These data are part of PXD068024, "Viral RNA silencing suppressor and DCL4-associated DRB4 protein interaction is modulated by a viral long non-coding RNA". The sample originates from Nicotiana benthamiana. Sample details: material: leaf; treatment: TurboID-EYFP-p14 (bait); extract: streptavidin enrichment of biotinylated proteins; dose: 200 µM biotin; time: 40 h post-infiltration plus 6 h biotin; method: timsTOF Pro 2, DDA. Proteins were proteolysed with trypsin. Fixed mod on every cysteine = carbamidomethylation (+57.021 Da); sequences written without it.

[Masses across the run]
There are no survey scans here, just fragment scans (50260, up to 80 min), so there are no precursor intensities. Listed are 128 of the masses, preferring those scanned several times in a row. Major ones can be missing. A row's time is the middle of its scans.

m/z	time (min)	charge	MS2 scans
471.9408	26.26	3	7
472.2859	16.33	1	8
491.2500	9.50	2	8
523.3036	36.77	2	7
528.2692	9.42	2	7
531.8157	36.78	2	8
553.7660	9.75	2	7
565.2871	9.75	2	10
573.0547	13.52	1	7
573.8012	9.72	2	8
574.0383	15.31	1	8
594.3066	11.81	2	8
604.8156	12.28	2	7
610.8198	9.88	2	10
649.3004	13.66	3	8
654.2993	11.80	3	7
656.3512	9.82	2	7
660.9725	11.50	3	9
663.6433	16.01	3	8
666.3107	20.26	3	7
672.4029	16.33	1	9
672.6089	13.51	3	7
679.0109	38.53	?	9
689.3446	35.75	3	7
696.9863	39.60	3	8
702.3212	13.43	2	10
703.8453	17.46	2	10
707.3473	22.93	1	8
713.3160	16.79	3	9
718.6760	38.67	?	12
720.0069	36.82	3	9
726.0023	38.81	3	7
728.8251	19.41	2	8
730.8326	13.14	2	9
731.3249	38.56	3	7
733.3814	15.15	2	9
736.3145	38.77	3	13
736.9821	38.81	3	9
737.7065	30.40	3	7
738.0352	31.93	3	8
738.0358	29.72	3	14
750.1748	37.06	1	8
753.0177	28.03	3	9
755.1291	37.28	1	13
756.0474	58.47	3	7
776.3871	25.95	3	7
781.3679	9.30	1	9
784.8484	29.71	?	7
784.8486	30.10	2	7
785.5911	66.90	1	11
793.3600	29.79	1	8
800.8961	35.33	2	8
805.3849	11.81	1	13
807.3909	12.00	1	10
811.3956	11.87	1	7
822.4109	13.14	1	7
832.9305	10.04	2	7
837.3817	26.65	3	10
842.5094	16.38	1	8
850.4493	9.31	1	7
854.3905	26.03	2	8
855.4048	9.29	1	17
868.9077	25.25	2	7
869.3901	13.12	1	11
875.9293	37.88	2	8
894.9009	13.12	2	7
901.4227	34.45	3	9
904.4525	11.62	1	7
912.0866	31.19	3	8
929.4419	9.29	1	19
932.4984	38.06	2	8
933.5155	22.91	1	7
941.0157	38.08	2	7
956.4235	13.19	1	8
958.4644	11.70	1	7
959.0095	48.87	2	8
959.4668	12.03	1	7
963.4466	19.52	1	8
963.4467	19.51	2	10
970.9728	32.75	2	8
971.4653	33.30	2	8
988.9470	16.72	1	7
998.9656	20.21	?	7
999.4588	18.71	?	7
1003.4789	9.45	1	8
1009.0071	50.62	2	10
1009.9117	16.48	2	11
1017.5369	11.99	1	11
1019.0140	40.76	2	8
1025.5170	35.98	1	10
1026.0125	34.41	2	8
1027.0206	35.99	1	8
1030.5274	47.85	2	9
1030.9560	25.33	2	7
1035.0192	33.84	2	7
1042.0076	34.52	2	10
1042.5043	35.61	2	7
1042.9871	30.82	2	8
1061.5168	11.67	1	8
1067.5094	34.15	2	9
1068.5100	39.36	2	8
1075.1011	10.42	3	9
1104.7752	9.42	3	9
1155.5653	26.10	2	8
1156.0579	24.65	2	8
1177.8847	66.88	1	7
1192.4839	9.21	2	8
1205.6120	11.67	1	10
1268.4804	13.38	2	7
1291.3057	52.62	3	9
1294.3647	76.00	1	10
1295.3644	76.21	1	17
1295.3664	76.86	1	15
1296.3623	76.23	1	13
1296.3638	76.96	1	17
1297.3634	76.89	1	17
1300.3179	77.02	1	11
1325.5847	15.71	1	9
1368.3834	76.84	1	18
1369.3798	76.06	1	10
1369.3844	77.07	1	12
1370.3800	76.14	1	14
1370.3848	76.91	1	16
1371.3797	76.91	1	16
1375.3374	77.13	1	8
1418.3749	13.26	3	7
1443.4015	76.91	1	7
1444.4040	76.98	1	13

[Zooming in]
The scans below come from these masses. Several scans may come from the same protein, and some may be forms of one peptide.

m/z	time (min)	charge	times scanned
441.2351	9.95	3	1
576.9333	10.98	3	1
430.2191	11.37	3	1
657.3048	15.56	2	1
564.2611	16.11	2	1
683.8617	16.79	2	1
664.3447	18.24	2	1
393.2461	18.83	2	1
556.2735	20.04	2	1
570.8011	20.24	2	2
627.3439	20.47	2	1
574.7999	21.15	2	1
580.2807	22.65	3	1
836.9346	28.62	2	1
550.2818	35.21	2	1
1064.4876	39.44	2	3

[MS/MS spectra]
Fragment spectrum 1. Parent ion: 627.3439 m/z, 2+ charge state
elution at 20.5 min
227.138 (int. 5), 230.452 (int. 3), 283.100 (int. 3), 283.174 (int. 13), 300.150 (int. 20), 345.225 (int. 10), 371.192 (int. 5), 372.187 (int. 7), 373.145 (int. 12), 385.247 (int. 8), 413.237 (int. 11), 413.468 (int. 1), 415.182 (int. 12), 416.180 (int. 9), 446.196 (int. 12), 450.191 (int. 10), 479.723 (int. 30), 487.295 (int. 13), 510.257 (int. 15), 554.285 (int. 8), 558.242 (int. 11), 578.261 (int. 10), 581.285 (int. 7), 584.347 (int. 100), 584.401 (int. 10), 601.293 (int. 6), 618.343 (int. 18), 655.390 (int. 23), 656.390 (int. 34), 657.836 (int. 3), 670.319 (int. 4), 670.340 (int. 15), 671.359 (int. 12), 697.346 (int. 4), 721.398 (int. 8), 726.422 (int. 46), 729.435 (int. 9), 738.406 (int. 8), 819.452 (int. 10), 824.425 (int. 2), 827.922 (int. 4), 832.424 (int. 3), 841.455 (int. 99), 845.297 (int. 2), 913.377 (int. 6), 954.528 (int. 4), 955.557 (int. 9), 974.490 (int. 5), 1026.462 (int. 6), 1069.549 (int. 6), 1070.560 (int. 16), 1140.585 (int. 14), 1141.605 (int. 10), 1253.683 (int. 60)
Ion assignments: 345.225 (y(3)); 487.295 (y(5)); 584.347 (y(6)); 655.390 (y(7)); 726.422 (y(8)); 841.455 (y(9)); 954.528 (y(10)); 1069.549 (y(11)); 1140.585 (y(12)); 300.150 (b(3)); 413.237 (b(4)); 670.340 (b(7)); 824.425 (y(9)-NH3); 510.257 (b(5)-H2O); 581.285 (b(6)-H2O); 618.343 (parent-H2O++); 1253.683 (parent); 371.192 (internal LDAA); 415.182 (internal ADLD)
Sequence: LADLDAAPAAVAR
Confidence: 0.99
Runners-up: nothing close
Protein: a variant or close relative of Phosphoenolpyruvate carboxylase (LOC104242254, A0A1U7Y8K8, Nicotiana sylvestris)

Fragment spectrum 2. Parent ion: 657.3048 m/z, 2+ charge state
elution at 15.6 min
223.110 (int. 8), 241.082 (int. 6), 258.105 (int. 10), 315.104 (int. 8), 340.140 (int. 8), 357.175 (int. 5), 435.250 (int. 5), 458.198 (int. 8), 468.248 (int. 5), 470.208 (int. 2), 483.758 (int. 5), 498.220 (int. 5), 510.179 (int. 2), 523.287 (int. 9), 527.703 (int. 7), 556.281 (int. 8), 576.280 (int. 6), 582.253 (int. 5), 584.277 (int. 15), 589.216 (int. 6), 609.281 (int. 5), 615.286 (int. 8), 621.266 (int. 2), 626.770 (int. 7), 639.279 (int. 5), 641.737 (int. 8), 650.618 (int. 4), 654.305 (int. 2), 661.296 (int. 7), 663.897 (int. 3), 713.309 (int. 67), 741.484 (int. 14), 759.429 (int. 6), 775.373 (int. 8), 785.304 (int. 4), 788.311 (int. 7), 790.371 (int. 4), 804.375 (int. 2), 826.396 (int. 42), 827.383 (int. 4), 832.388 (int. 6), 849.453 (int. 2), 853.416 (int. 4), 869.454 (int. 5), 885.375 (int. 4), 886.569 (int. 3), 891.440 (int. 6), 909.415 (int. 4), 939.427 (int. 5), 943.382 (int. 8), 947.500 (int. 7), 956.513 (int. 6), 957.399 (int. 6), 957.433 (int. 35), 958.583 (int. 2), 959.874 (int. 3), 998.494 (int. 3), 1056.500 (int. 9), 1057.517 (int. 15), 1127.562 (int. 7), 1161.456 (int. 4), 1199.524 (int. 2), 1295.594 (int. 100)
Ion assignments: 713.309 (y(7)); 826.396 (y(8)); 957.433 (y(9)); 1056.500 (y(10)); 258.105 (b(2)); 357.175 (b(3)); 939.427 (y(9)-H2O); 241.082 (b(2)-NH3); 470.208 (b(4)-H2O); 584.277 (b(5)-NH3)
Sequence: QEVMIGYSDSGK
Confidence: 0.90
Runners-up: nothing close
Protein: Phosphoenolpyruvate carboxylase (LOC104242254, A0A1U7Y8K8, Nicotiana sylvestris)

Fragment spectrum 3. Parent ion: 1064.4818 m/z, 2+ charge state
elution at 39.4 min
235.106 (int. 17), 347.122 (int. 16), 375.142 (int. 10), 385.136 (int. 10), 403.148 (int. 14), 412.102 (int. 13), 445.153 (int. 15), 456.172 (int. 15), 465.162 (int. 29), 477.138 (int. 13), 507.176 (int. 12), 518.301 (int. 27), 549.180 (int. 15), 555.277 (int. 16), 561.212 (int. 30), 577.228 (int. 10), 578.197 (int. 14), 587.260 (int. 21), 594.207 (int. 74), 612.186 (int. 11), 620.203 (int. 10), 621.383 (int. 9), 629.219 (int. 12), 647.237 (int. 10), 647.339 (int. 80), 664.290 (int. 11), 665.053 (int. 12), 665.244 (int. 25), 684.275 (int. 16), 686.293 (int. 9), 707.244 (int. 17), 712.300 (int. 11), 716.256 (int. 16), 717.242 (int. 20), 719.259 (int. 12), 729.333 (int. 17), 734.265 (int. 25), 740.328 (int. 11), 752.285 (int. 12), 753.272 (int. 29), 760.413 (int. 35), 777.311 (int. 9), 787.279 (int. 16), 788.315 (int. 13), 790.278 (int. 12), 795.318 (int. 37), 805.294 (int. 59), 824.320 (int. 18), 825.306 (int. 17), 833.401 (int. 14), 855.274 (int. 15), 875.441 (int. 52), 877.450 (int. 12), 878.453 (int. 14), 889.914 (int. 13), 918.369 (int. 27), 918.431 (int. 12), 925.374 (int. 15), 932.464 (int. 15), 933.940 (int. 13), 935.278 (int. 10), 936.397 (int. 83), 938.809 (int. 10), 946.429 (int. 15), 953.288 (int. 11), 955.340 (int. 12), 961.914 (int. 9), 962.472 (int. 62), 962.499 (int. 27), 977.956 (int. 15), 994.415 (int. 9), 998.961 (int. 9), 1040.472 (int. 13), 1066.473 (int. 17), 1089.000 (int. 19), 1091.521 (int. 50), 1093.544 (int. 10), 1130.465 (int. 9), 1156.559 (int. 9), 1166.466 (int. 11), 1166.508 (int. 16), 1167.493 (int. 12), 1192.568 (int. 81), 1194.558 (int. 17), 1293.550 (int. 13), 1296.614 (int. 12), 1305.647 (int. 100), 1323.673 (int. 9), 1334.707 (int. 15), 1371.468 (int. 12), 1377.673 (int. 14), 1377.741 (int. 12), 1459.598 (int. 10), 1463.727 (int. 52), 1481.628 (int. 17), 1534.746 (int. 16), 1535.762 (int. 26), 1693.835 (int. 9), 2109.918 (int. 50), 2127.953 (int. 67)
Ion assignments: 518.301 (y(4)); 647.339 (y(5)); 760.413 (y(6)); 875.441 (y(7)); 962.472 (y(8)); 1091.521 (y(9)); 1192.568 (y(10)); 1305.647 (y(11)); 1463.727 (y(13)); 1534.746 (y(14)); 889.914 (y(16)++); 465.162 (b(4)); 594.207 (b(5)); 665.244 (b(6)); 752.285 (b(7)); 936.397 (b(9)); 1166.466 (b(11)); 1481.628 (b(14)); 647.237 (b(6)-H2O); 734.265 (b(7)-H2O); 805.294 (b(8)-H2O); 918.369 (b(9)-H2O); 235.106 (a(2)); 2127.953 (parent); 403.148 (internal SDEA); 1535.762 (y(14) 13C)
Sequence: DFSDEASALTESDIEETLR
Confidence: 0.99
Runners-up: nothing close
Protein: Phosphoenolpyruvate carboxylase (LOC104242254, A0A1U7Y8K8, Nicotiana sylvestris)

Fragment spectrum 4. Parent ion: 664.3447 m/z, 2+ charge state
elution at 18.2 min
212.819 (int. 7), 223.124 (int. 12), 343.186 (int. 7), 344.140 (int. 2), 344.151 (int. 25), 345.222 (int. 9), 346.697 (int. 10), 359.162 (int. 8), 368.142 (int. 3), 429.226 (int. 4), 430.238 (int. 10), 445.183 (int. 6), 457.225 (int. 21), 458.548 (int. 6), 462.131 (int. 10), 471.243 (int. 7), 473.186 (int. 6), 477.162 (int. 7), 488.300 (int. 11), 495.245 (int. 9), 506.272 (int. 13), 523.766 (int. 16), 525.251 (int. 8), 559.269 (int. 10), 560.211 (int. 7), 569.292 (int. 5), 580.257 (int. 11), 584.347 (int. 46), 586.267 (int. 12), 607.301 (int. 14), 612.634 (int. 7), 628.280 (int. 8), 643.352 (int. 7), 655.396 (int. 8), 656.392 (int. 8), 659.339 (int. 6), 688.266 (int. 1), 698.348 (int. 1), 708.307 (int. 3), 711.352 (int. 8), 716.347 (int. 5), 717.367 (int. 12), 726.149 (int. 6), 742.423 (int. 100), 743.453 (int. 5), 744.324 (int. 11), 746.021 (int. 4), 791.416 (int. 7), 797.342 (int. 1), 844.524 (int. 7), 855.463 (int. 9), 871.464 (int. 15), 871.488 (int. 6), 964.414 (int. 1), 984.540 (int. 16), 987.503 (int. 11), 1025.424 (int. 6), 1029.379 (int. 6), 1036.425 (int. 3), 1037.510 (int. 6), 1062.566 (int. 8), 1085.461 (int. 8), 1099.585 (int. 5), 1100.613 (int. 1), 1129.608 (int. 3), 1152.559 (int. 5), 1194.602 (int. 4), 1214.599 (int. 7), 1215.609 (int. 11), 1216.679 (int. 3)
Ion assignments: 345.222 (y(3)); 584.347 (y(6)); 655.396 (y(7)); 742.423 (y(8)); 871.464 (y(9)); 984.540 (y(10)); 1099.585 (y(11)); 1214.599 (y(12)); 344.140 (b(3)); 457.225 (b(4)); 586.267 (b(5)); 744.324 (b(7)); 473.186 (internal DDLE)
Sequence: LDDLESAPAAVAR
Confidence: 0.99
Runners-up: nothing close
Protein: a variant or close relative of Phosphoenolpyruvate carboxylase (LOC104242254, A0A1U7Y8K8, Nicotiana sylvestris)

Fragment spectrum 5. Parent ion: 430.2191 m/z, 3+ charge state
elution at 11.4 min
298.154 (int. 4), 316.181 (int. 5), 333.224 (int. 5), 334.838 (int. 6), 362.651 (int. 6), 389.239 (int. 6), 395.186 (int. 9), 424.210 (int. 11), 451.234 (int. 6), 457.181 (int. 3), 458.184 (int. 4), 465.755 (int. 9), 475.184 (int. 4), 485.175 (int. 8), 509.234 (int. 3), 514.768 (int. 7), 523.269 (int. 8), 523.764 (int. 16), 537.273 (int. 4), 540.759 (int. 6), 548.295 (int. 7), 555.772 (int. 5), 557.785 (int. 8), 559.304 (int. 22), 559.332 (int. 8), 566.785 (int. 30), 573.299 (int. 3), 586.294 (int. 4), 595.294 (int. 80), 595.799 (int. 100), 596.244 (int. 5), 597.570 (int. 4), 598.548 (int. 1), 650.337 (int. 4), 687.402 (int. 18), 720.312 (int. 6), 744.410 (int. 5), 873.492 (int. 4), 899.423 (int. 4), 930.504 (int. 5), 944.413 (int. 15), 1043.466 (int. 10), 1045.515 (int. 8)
Ion assignments: 559.304 (y(5)); 687.402 (y(6)); 930.504 (y(8)); 465.755 (y(8)++); 523.269 (y(9)++); 566.785 (y(10)++); 595.294 (y(11)++); 1043.466 (b(10)); 557.785 (y(10)-H2O++); 586.294 (y(11)-H2O++); 595.799 (y(11)++ 13C)
Sequence: VGSDGWKPESVK
Confidence: 0.99
Runners-up: nothing close
Protein: Uncharacterized protein LOC104239032 (LOC104239032, A0A1U7XQH3, Nicotiana sylvestris)

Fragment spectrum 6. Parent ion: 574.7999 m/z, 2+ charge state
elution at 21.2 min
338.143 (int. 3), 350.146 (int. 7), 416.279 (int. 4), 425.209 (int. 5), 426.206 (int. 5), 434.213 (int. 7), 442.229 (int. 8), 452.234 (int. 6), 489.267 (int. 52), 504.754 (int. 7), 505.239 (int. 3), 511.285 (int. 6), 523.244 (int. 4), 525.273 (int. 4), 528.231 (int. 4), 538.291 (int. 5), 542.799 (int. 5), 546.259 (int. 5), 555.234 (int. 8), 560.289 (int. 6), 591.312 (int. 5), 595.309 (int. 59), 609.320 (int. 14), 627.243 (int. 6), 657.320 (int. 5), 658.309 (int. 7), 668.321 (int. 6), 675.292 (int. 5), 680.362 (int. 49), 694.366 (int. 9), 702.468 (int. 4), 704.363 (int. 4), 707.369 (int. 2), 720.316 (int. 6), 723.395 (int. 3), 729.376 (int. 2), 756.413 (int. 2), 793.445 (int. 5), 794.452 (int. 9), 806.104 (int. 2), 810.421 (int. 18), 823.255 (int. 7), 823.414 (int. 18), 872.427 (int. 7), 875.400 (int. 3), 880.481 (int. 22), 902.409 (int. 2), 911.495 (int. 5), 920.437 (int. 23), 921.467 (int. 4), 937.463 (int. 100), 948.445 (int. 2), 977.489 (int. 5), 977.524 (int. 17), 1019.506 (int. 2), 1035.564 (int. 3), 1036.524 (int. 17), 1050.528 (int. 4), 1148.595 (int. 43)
Ion assignments: 425.209 (y(3)); 538.291 (y(4)); 609.320 (y(5)); 680.362 (y(6)); 793.445 (y(7)); 880.481 (y(8)); 977.524 (y(9)); 489.267 (y(9)++); 591.312 (y(5)-H2O); 338.143 (b(4)-H2O); 523.244 (b(6)-NH3); 707.369 (b(8)-NH3); 1148.595 (parent)
Sequence: GNPSIAALYDK
Confidence: 0.99
Runners-up: nothing close
Protein: a variant or close relative of Phosphoenolpyruvate carboxylase (LOC104242254, A0A1U7Y8K8, Nicotiana sylvestris)

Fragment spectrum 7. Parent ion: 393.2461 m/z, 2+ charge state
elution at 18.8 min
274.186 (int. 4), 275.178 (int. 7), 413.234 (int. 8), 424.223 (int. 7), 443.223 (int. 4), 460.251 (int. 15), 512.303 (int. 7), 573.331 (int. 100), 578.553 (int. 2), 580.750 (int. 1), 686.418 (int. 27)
Ion assignments: 274.186 (y(2)); 460.251 (y(4)); 573.331 (y(5)); 686.418 (y(6)); 512.303 (b(5)); 443.223 (y(4)-NH3); 413.234 (internal LLAD)
Sequence: VLLADVR
Confidence: 0.99
Runners-up: nothing close
Protein: Phosphoenolpyruvate carboxylase (LOC104242254, A0A1U7Y8K8, Nicotiana sylvestris)

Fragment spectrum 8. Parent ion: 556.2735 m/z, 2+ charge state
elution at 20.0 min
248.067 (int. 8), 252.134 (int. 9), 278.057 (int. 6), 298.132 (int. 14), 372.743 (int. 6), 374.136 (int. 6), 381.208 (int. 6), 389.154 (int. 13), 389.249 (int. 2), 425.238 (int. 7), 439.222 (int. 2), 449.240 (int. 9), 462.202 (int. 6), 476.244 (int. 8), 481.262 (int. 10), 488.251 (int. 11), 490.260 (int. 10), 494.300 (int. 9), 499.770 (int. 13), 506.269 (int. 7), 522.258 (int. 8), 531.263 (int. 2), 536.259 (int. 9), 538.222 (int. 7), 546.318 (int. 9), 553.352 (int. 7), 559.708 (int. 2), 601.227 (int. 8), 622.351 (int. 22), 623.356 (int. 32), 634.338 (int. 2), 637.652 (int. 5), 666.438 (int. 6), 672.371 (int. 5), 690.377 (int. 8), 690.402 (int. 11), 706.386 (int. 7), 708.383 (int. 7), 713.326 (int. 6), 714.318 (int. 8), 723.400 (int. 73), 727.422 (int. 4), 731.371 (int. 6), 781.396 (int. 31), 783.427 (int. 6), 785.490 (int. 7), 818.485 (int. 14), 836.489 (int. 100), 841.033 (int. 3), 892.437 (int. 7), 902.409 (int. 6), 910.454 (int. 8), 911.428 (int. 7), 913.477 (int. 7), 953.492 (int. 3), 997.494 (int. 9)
Ion assignments: 381.208 (y(3)); 494.300 (y(4)); 622.351 (y(5)); 723.400 (y(6)); 836.489 (y(7)); 389.154 (b(3)); 706.386 (y(6)-NH3); 818.485 (y(7)-H2O); 601.227 (b(5)-NH3); 713.326 (b(6)-H2O); 714.318 (b(6)-NH3); 248.067 (a(2))
Sequence: DCLTQLYAK
Confidence: 0.99
Runners-up: nothing close
Protein: Phosphoenolpyruvate carboxylase (LOC104242254, A0A1U7Y8K8, Nicotiana sylvestris)

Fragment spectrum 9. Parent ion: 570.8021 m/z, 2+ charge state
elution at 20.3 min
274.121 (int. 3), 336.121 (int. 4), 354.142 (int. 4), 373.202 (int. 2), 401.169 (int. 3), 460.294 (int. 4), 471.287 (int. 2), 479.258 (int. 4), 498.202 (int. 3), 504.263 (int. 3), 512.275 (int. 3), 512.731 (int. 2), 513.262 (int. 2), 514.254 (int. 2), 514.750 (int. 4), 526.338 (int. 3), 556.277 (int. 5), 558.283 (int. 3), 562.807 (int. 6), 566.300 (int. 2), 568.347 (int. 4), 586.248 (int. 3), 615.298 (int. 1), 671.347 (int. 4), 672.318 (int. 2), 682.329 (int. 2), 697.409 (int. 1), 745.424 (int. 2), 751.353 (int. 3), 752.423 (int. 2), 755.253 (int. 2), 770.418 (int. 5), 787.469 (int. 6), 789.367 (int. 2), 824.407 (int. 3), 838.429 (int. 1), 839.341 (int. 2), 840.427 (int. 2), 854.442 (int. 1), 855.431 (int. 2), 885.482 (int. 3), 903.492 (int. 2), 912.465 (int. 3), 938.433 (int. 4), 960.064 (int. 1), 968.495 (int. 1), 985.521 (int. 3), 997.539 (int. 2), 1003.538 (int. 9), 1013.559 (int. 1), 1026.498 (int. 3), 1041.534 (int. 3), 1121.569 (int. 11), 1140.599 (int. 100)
Ion assignments: 460.294 (y(4)); 787.469 (y(7)); 1003.538 (y(9)); 354.142 (b(3)); 566.300 (b(5)); 558.283 (y(5)-NH3); 885.482 (y(8)-NH3); 985.521 (y(9)-H2O); 1140.599 (parent)
Sequence: HTDVLDAITR
Confidence: 0.90
Runners-up: nothing close
Protein: Phosphoenolpyruvate carboxylase (LOC104242254, A0A1U7Y8K8, Nicotiana sylvestris)

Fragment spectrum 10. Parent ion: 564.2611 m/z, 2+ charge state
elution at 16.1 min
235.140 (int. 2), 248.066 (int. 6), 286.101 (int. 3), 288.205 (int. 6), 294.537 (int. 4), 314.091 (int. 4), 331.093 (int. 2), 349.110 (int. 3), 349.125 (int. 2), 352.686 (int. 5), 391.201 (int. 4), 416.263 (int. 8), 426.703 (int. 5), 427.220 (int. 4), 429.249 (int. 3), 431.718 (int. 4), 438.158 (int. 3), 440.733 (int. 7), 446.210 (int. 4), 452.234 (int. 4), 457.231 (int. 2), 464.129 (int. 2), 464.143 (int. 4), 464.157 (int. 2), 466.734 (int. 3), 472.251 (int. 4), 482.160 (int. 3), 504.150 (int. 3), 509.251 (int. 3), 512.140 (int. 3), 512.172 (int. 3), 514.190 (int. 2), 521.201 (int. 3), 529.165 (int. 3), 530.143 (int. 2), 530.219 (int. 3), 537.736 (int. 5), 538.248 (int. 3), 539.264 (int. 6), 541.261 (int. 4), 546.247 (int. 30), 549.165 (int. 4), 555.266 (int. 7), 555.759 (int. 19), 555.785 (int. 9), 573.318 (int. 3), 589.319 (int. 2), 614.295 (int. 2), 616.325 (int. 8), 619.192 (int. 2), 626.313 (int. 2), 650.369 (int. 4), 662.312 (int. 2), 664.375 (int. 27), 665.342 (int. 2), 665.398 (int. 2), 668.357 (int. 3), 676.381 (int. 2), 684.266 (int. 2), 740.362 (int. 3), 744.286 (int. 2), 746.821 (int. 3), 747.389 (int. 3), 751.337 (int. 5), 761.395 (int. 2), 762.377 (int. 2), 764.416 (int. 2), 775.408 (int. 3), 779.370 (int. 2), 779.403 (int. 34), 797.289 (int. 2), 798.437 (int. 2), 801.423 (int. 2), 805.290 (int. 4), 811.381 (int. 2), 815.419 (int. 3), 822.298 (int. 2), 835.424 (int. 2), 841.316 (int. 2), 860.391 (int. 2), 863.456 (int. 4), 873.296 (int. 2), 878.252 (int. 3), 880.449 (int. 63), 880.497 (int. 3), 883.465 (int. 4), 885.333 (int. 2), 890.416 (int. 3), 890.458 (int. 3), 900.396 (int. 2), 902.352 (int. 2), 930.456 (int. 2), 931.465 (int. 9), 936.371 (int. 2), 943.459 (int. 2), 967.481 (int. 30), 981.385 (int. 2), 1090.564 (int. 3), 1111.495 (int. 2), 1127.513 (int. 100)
Ion assignments: 288.205 (y(2)); 416.263 (y(3)); 664.375 (y(5)); 779.403 (y(6)); 880.449 (y(7)); 440.733 (y(7)++); 967.481 (y(8)); 248.066 (b(2)); 464.143 (b(4)); 761.395 (y(6)-H2O); 762.377 (y(6)-NH3); 822.298 (b(7)-H2O); 936.371 (b(8)-NH3); 1127.513 (parent)
Sequence: CSTDTFQIR
Confidence: 0.99
Runners-up: nothing close
Protein: Uncharacterized protein LOC104239032 (LOC104239032, A0A1U7XQH3, Nicotiana sylvestris)

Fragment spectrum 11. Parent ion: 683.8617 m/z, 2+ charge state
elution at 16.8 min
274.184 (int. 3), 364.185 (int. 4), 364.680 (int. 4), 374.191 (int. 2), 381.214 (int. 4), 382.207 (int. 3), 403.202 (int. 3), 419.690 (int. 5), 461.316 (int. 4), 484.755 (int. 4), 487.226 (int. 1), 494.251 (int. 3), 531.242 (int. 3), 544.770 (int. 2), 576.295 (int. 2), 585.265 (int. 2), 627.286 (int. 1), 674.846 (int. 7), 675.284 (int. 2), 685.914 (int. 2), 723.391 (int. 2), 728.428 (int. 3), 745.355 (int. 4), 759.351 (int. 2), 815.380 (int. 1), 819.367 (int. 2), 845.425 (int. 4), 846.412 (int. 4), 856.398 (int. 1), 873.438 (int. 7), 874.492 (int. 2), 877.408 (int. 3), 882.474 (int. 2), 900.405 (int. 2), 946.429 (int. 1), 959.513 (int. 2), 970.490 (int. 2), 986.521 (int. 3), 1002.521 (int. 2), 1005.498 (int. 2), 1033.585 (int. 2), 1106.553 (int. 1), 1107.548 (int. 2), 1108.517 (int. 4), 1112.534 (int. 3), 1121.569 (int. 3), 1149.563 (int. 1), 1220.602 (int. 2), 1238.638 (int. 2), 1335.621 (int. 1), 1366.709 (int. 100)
Ion assignments: 381.214 (y(3)); 723.391 (y(6)); 531.242 (b(4)); 745.355 (b(6)); 873.438 (b(7)); 986.521 (b(8)); 1149.563 (b(9)); 1220.602 (b(10)); 364.185 (y(3)-NH3); 627.286 (b(5)-NH3); 364.680 (b(6)-NH3++); 856.398 (b(7)-NH3); 484.755 (b(8)-H2O++); 845.425 (a(7)); 1121.569 (a(9)); 674.846 (parent-H2O++); 1366.709 (parent)
Sequence: VRDCLTQLYAK
Confidence: 0.99
Runners-up: nothing close
Protein: Phosphoenolpyruvate carboxylase (LOC104242254, A0A1U7Y8K8, Nicotiana sylvestris)

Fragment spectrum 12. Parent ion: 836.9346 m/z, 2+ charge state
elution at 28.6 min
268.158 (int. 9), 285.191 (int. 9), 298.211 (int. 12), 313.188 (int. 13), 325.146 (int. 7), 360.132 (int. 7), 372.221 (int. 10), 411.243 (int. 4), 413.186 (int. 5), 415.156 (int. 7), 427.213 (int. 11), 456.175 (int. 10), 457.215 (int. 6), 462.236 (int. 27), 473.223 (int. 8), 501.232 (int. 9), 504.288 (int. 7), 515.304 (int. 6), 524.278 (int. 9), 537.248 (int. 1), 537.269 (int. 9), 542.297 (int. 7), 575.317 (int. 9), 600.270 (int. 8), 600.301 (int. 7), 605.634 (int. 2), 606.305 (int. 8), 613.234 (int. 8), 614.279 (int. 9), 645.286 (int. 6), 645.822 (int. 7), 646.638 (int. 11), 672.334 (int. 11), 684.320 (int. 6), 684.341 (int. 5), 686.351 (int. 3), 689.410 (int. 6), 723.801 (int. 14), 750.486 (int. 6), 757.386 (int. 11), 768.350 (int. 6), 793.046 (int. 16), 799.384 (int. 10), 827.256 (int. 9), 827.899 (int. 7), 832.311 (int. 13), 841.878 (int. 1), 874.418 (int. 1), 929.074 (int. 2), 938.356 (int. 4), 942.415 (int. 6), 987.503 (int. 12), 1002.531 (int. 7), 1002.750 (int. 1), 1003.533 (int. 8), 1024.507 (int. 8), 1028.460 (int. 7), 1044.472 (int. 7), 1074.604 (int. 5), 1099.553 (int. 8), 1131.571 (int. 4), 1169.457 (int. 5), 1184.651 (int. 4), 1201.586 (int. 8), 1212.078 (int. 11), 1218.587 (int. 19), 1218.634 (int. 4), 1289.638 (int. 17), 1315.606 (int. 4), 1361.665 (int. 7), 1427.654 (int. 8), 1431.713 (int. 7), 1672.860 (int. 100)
Ion assignments: 462.236 (y(3)); 575.317 (y(4)); 1002.531 (y(8)); 1131.571 (y(9)); 1218.587 (y(10)); 1289.638 (y(11)); 1431.713 (y(13)); 313.188 (b(4)); 542.297 (b(7)); 799.384 (b(9)); 1201.586 (y(10)-NH3); 672.334 (y(12)-NH3++); 524.278 (b(7)-H2O); 285.191 (a(4)); 1672.860 (parent); 298.211 (internal ALI); 1003.533 (y(8) 13C)
Sequence: IGAAAASEQDALIWEK
Confidence: 0.99
Runners-up: nothing close
Protein: Protein WEAK CHLOROPLAST MOVEMENT UNDER BLUE LIGHT 1-like (LOC104239095, A0A1U7XIP1, Nicotiana sylvestris)

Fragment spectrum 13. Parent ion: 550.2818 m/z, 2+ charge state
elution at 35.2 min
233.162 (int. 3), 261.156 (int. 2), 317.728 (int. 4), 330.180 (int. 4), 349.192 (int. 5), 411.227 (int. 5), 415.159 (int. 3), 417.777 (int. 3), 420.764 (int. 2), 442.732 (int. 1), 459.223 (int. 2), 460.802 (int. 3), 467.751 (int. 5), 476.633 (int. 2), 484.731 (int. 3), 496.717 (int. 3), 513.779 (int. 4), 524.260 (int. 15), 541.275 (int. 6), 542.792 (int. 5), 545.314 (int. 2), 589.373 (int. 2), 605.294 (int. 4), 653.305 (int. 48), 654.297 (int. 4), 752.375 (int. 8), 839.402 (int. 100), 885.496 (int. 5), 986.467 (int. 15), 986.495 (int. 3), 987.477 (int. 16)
Ion assignments: 524.260 (y(3)); 653.305 (y(4)); 752.375 (y(5)); 839.402 (y(6)); 986.467 (y(7)); 261.156 (b(2)); 484.731 (y(7)-H2O++); 330.180 (b(3)-H2O); 233.162 (a(2)); 541.275 (parent-H2O++); 987.477 (y(7) 13C)
Sequence: LFSVEWYR
Confidence: 0.98
Runners-up: nothing close
Protein: a variant or close relative of Phosphoenolpyruvate carboxylase (LOC104242254, A0A1U7Y8K8, Nicotiana sylvestris)

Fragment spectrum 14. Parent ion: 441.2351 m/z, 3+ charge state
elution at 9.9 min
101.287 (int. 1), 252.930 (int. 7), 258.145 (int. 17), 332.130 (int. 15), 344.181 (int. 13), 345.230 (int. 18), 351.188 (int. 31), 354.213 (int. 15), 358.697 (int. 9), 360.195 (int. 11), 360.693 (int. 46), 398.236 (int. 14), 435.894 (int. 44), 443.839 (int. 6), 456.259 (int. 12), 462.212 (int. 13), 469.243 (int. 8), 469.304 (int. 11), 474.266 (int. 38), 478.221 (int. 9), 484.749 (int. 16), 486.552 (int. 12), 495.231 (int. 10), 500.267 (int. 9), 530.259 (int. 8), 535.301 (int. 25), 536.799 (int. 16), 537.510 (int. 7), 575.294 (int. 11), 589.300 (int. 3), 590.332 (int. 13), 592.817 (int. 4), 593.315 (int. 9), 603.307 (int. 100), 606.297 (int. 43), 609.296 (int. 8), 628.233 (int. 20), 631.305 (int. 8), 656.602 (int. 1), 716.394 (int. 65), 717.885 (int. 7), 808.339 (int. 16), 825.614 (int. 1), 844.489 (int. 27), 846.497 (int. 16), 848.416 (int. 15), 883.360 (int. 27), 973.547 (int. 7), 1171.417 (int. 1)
Ion assignments: 345.230 (y(3)); 474.266 (y(4)); 603.307 (y(5)); 716.394 (y(6)); 358.697 (y(6)++); 844.489 (y(7)); 535.301 (y(9)++); 592.817 (y(10)++); 606.297 (b(5)); 360.195 (b(6)++); 848.416 (b(7)); 456.259 (y(4)-H2O); 332.130 (b(3)-H2O); 351.188 (b(6)-H2O++); 354.213 (internal PQK); 469.243 (internal DPQK); 500.267 (internal KLEE)
Sequence: HDPQKLEELGR
Confidence: 0.99
Runners-up: nothing close
Protein: Phosphoenolpyruvate carboxylase (LOC104242254, A0A1U7Y8K8, Nicotiana sylvestris)

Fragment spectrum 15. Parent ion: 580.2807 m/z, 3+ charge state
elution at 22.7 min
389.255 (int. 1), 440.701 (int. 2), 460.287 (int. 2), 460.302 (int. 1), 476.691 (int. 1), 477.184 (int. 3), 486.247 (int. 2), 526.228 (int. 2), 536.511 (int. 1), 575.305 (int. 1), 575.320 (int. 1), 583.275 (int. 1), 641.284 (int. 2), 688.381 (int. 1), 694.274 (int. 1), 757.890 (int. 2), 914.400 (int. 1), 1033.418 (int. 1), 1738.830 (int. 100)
Ion assignments: 389.255 (y(3)); 460.287 (y(4)); 575.320 (y(5)); 476.691 (b(8)++); 526.228 (b(9)++); 1033.418 (b(9)-H2O)
Sequence: [Gln->pyro-Glu]-QESDRHTDVLDAITR
Confidence: 0.90
Runners-up: nothing close
Protein: Phosphoenolpyruvate carboxylase (LOC104242254, A0A1U7Y8K8, Nicotiana sylvestris)

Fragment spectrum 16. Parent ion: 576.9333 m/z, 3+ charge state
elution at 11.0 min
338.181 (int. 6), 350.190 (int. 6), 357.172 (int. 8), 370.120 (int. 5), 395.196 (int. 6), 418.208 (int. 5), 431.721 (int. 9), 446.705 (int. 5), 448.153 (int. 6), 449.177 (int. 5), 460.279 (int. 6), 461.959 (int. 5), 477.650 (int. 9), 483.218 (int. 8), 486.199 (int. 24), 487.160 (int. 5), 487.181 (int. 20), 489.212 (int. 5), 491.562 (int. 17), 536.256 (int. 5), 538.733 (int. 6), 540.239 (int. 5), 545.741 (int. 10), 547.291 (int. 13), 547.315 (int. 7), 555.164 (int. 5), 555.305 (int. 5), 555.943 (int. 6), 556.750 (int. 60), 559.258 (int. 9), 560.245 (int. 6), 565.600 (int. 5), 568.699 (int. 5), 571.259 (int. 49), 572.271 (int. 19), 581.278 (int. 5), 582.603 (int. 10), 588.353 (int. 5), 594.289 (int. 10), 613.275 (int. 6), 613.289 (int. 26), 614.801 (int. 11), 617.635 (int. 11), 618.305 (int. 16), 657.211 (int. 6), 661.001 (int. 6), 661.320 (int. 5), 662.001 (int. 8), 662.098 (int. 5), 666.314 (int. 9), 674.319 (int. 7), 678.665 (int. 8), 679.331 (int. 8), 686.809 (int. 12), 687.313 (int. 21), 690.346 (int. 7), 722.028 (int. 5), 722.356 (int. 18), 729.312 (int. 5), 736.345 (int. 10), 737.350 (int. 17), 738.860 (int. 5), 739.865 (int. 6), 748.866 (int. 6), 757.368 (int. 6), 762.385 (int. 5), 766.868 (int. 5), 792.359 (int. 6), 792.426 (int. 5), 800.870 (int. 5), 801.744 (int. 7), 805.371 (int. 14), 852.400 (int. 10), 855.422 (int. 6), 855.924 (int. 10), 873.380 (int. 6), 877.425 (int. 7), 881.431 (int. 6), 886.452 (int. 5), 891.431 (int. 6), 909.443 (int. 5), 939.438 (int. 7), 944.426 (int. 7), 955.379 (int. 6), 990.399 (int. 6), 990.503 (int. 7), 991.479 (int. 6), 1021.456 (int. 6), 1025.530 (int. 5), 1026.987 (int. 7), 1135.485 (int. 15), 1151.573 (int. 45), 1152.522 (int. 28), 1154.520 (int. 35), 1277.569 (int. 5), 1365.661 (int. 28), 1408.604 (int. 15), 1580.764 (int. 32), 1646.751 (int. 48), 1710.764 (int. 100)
Ion assignments: 418.208 (y(4)); 690.346 (y(7)); 805.371 (y(8)); 446.705 (y(9)++); 556.750 (y(11)++); 613.289 (y(12)++); 686.809 (y(13)++); 736.345 (y(14)++); 800.870 (y(15)++); 357.172 (b(3)); 674.319 (b(6)); 792.359 (y(15)-NH3++); 486.199 (b(4)-H2O); 487.181 (b(4)-NH3); 1408.604 (b(13)-H2O); 571.259 (parent-NH3+++)
Sequence: QEVM[Oxidation]IGYSDSGKDAGR
Confidence: 0.99
Runners-up: nothing close
Protein: Phosphoenolpyruvate carboxylase (LOC104242254, A0A1U7Y8K8, Nicotiana sylvestris)

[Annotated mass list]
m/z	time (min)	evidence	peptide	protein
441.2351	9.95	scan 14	HDPQKLEELGR	Phosphoenolpyruvate carboxylase (A0A1U7Y8K8)
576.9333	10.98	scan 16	QEVM[Oxidation]IGYSDSGKDAGR	Phosphoenolpyruvate carboxylase (A0A1U7Y8K8)
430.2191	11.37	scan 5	VGSDGWKPESVK	Uncharacterized protein LOC104239032 (A0A1U7XQH3)
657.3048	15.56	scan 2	QEVMIGYSDSGK	Phosphoenolpyruvate carboxylase (A0A1U7Y8K8)
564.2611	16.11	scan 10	CSTDTFQIR	Uncharacterized protein LOC104239032 (A0A1U7XQH3)
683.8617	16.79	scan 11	VRDCLTQLYAK	Phosphoenolpyruvate carboxylase (A0A1U7Y8K8)
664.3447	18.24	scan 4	LDDLESAPAAVAR	a variant or close relative of Phosphoenolpyruvate carboxylase (A0A1U7Y8K8)
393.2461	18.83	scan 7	VLLADVR	Phosphoenolpyruvate carboxylase (A0A1U7Y8K8)
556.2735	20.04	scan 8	DCLTQLYAK	Phosphoenolpyruvate carboxylase (A0A1U7Y8K8)
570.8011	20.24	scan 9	HTDVLDAITR	Phosphoenolpyruvate carboxylase (A0A1U7Y8K8)
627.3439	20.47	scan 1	LADLDAAPAAVAR	a variant or close relative of Phosphoenolpyruvate carboxylase (A0A1U7Y8K8)
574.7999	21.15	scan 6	GNPSIAALYDK	a variant or close relative of Phosphoenolpyruvate carboxylase (A0A1U7Y8K8)
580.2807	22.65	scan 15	[Gln->pyro-Glu]-QESDRHTDVLDAITR	Phosphoenolpyruvate carboxylase (A0A1U7Y8K8)
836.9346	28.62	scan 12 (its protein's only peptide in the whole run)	IGAAAASEQDALIWEK	Protein WEAK CHLOROPLAST MOVEMENT UNDER BLUE LIGHT 1-like (A0A1U7XIP1) (rests on one peptide)
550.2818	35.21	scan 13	LFSVEWYR	a variant or close relative of Phosphoenolpyruvate carboxylase (A0A1U7Y8K8)
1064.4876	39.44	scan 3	DFSDEASALTESDIEETLR	Phosphoenolpyruvate carboxylase (A0A1U7Y8K8)

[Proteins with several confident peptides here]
- Scans 1, 2, 3, 4, 6, 7, 8, 9, 11, 13, 14, 15 and 16: 13 peptides of Phosphoenolpyruvate carboxylase (LOC104242254, A0A1U7Y8K8, Nicotiana sylvestris) or of its close relatives.
- Scans 5 and 10: 2 peptides of Uncharacterized protein LOC104239032 (LOC104239032, A0A1U7XQH3, Nicotiana sylvestris). These scans cover residues 104-112 and 127-138 of its 174 residues.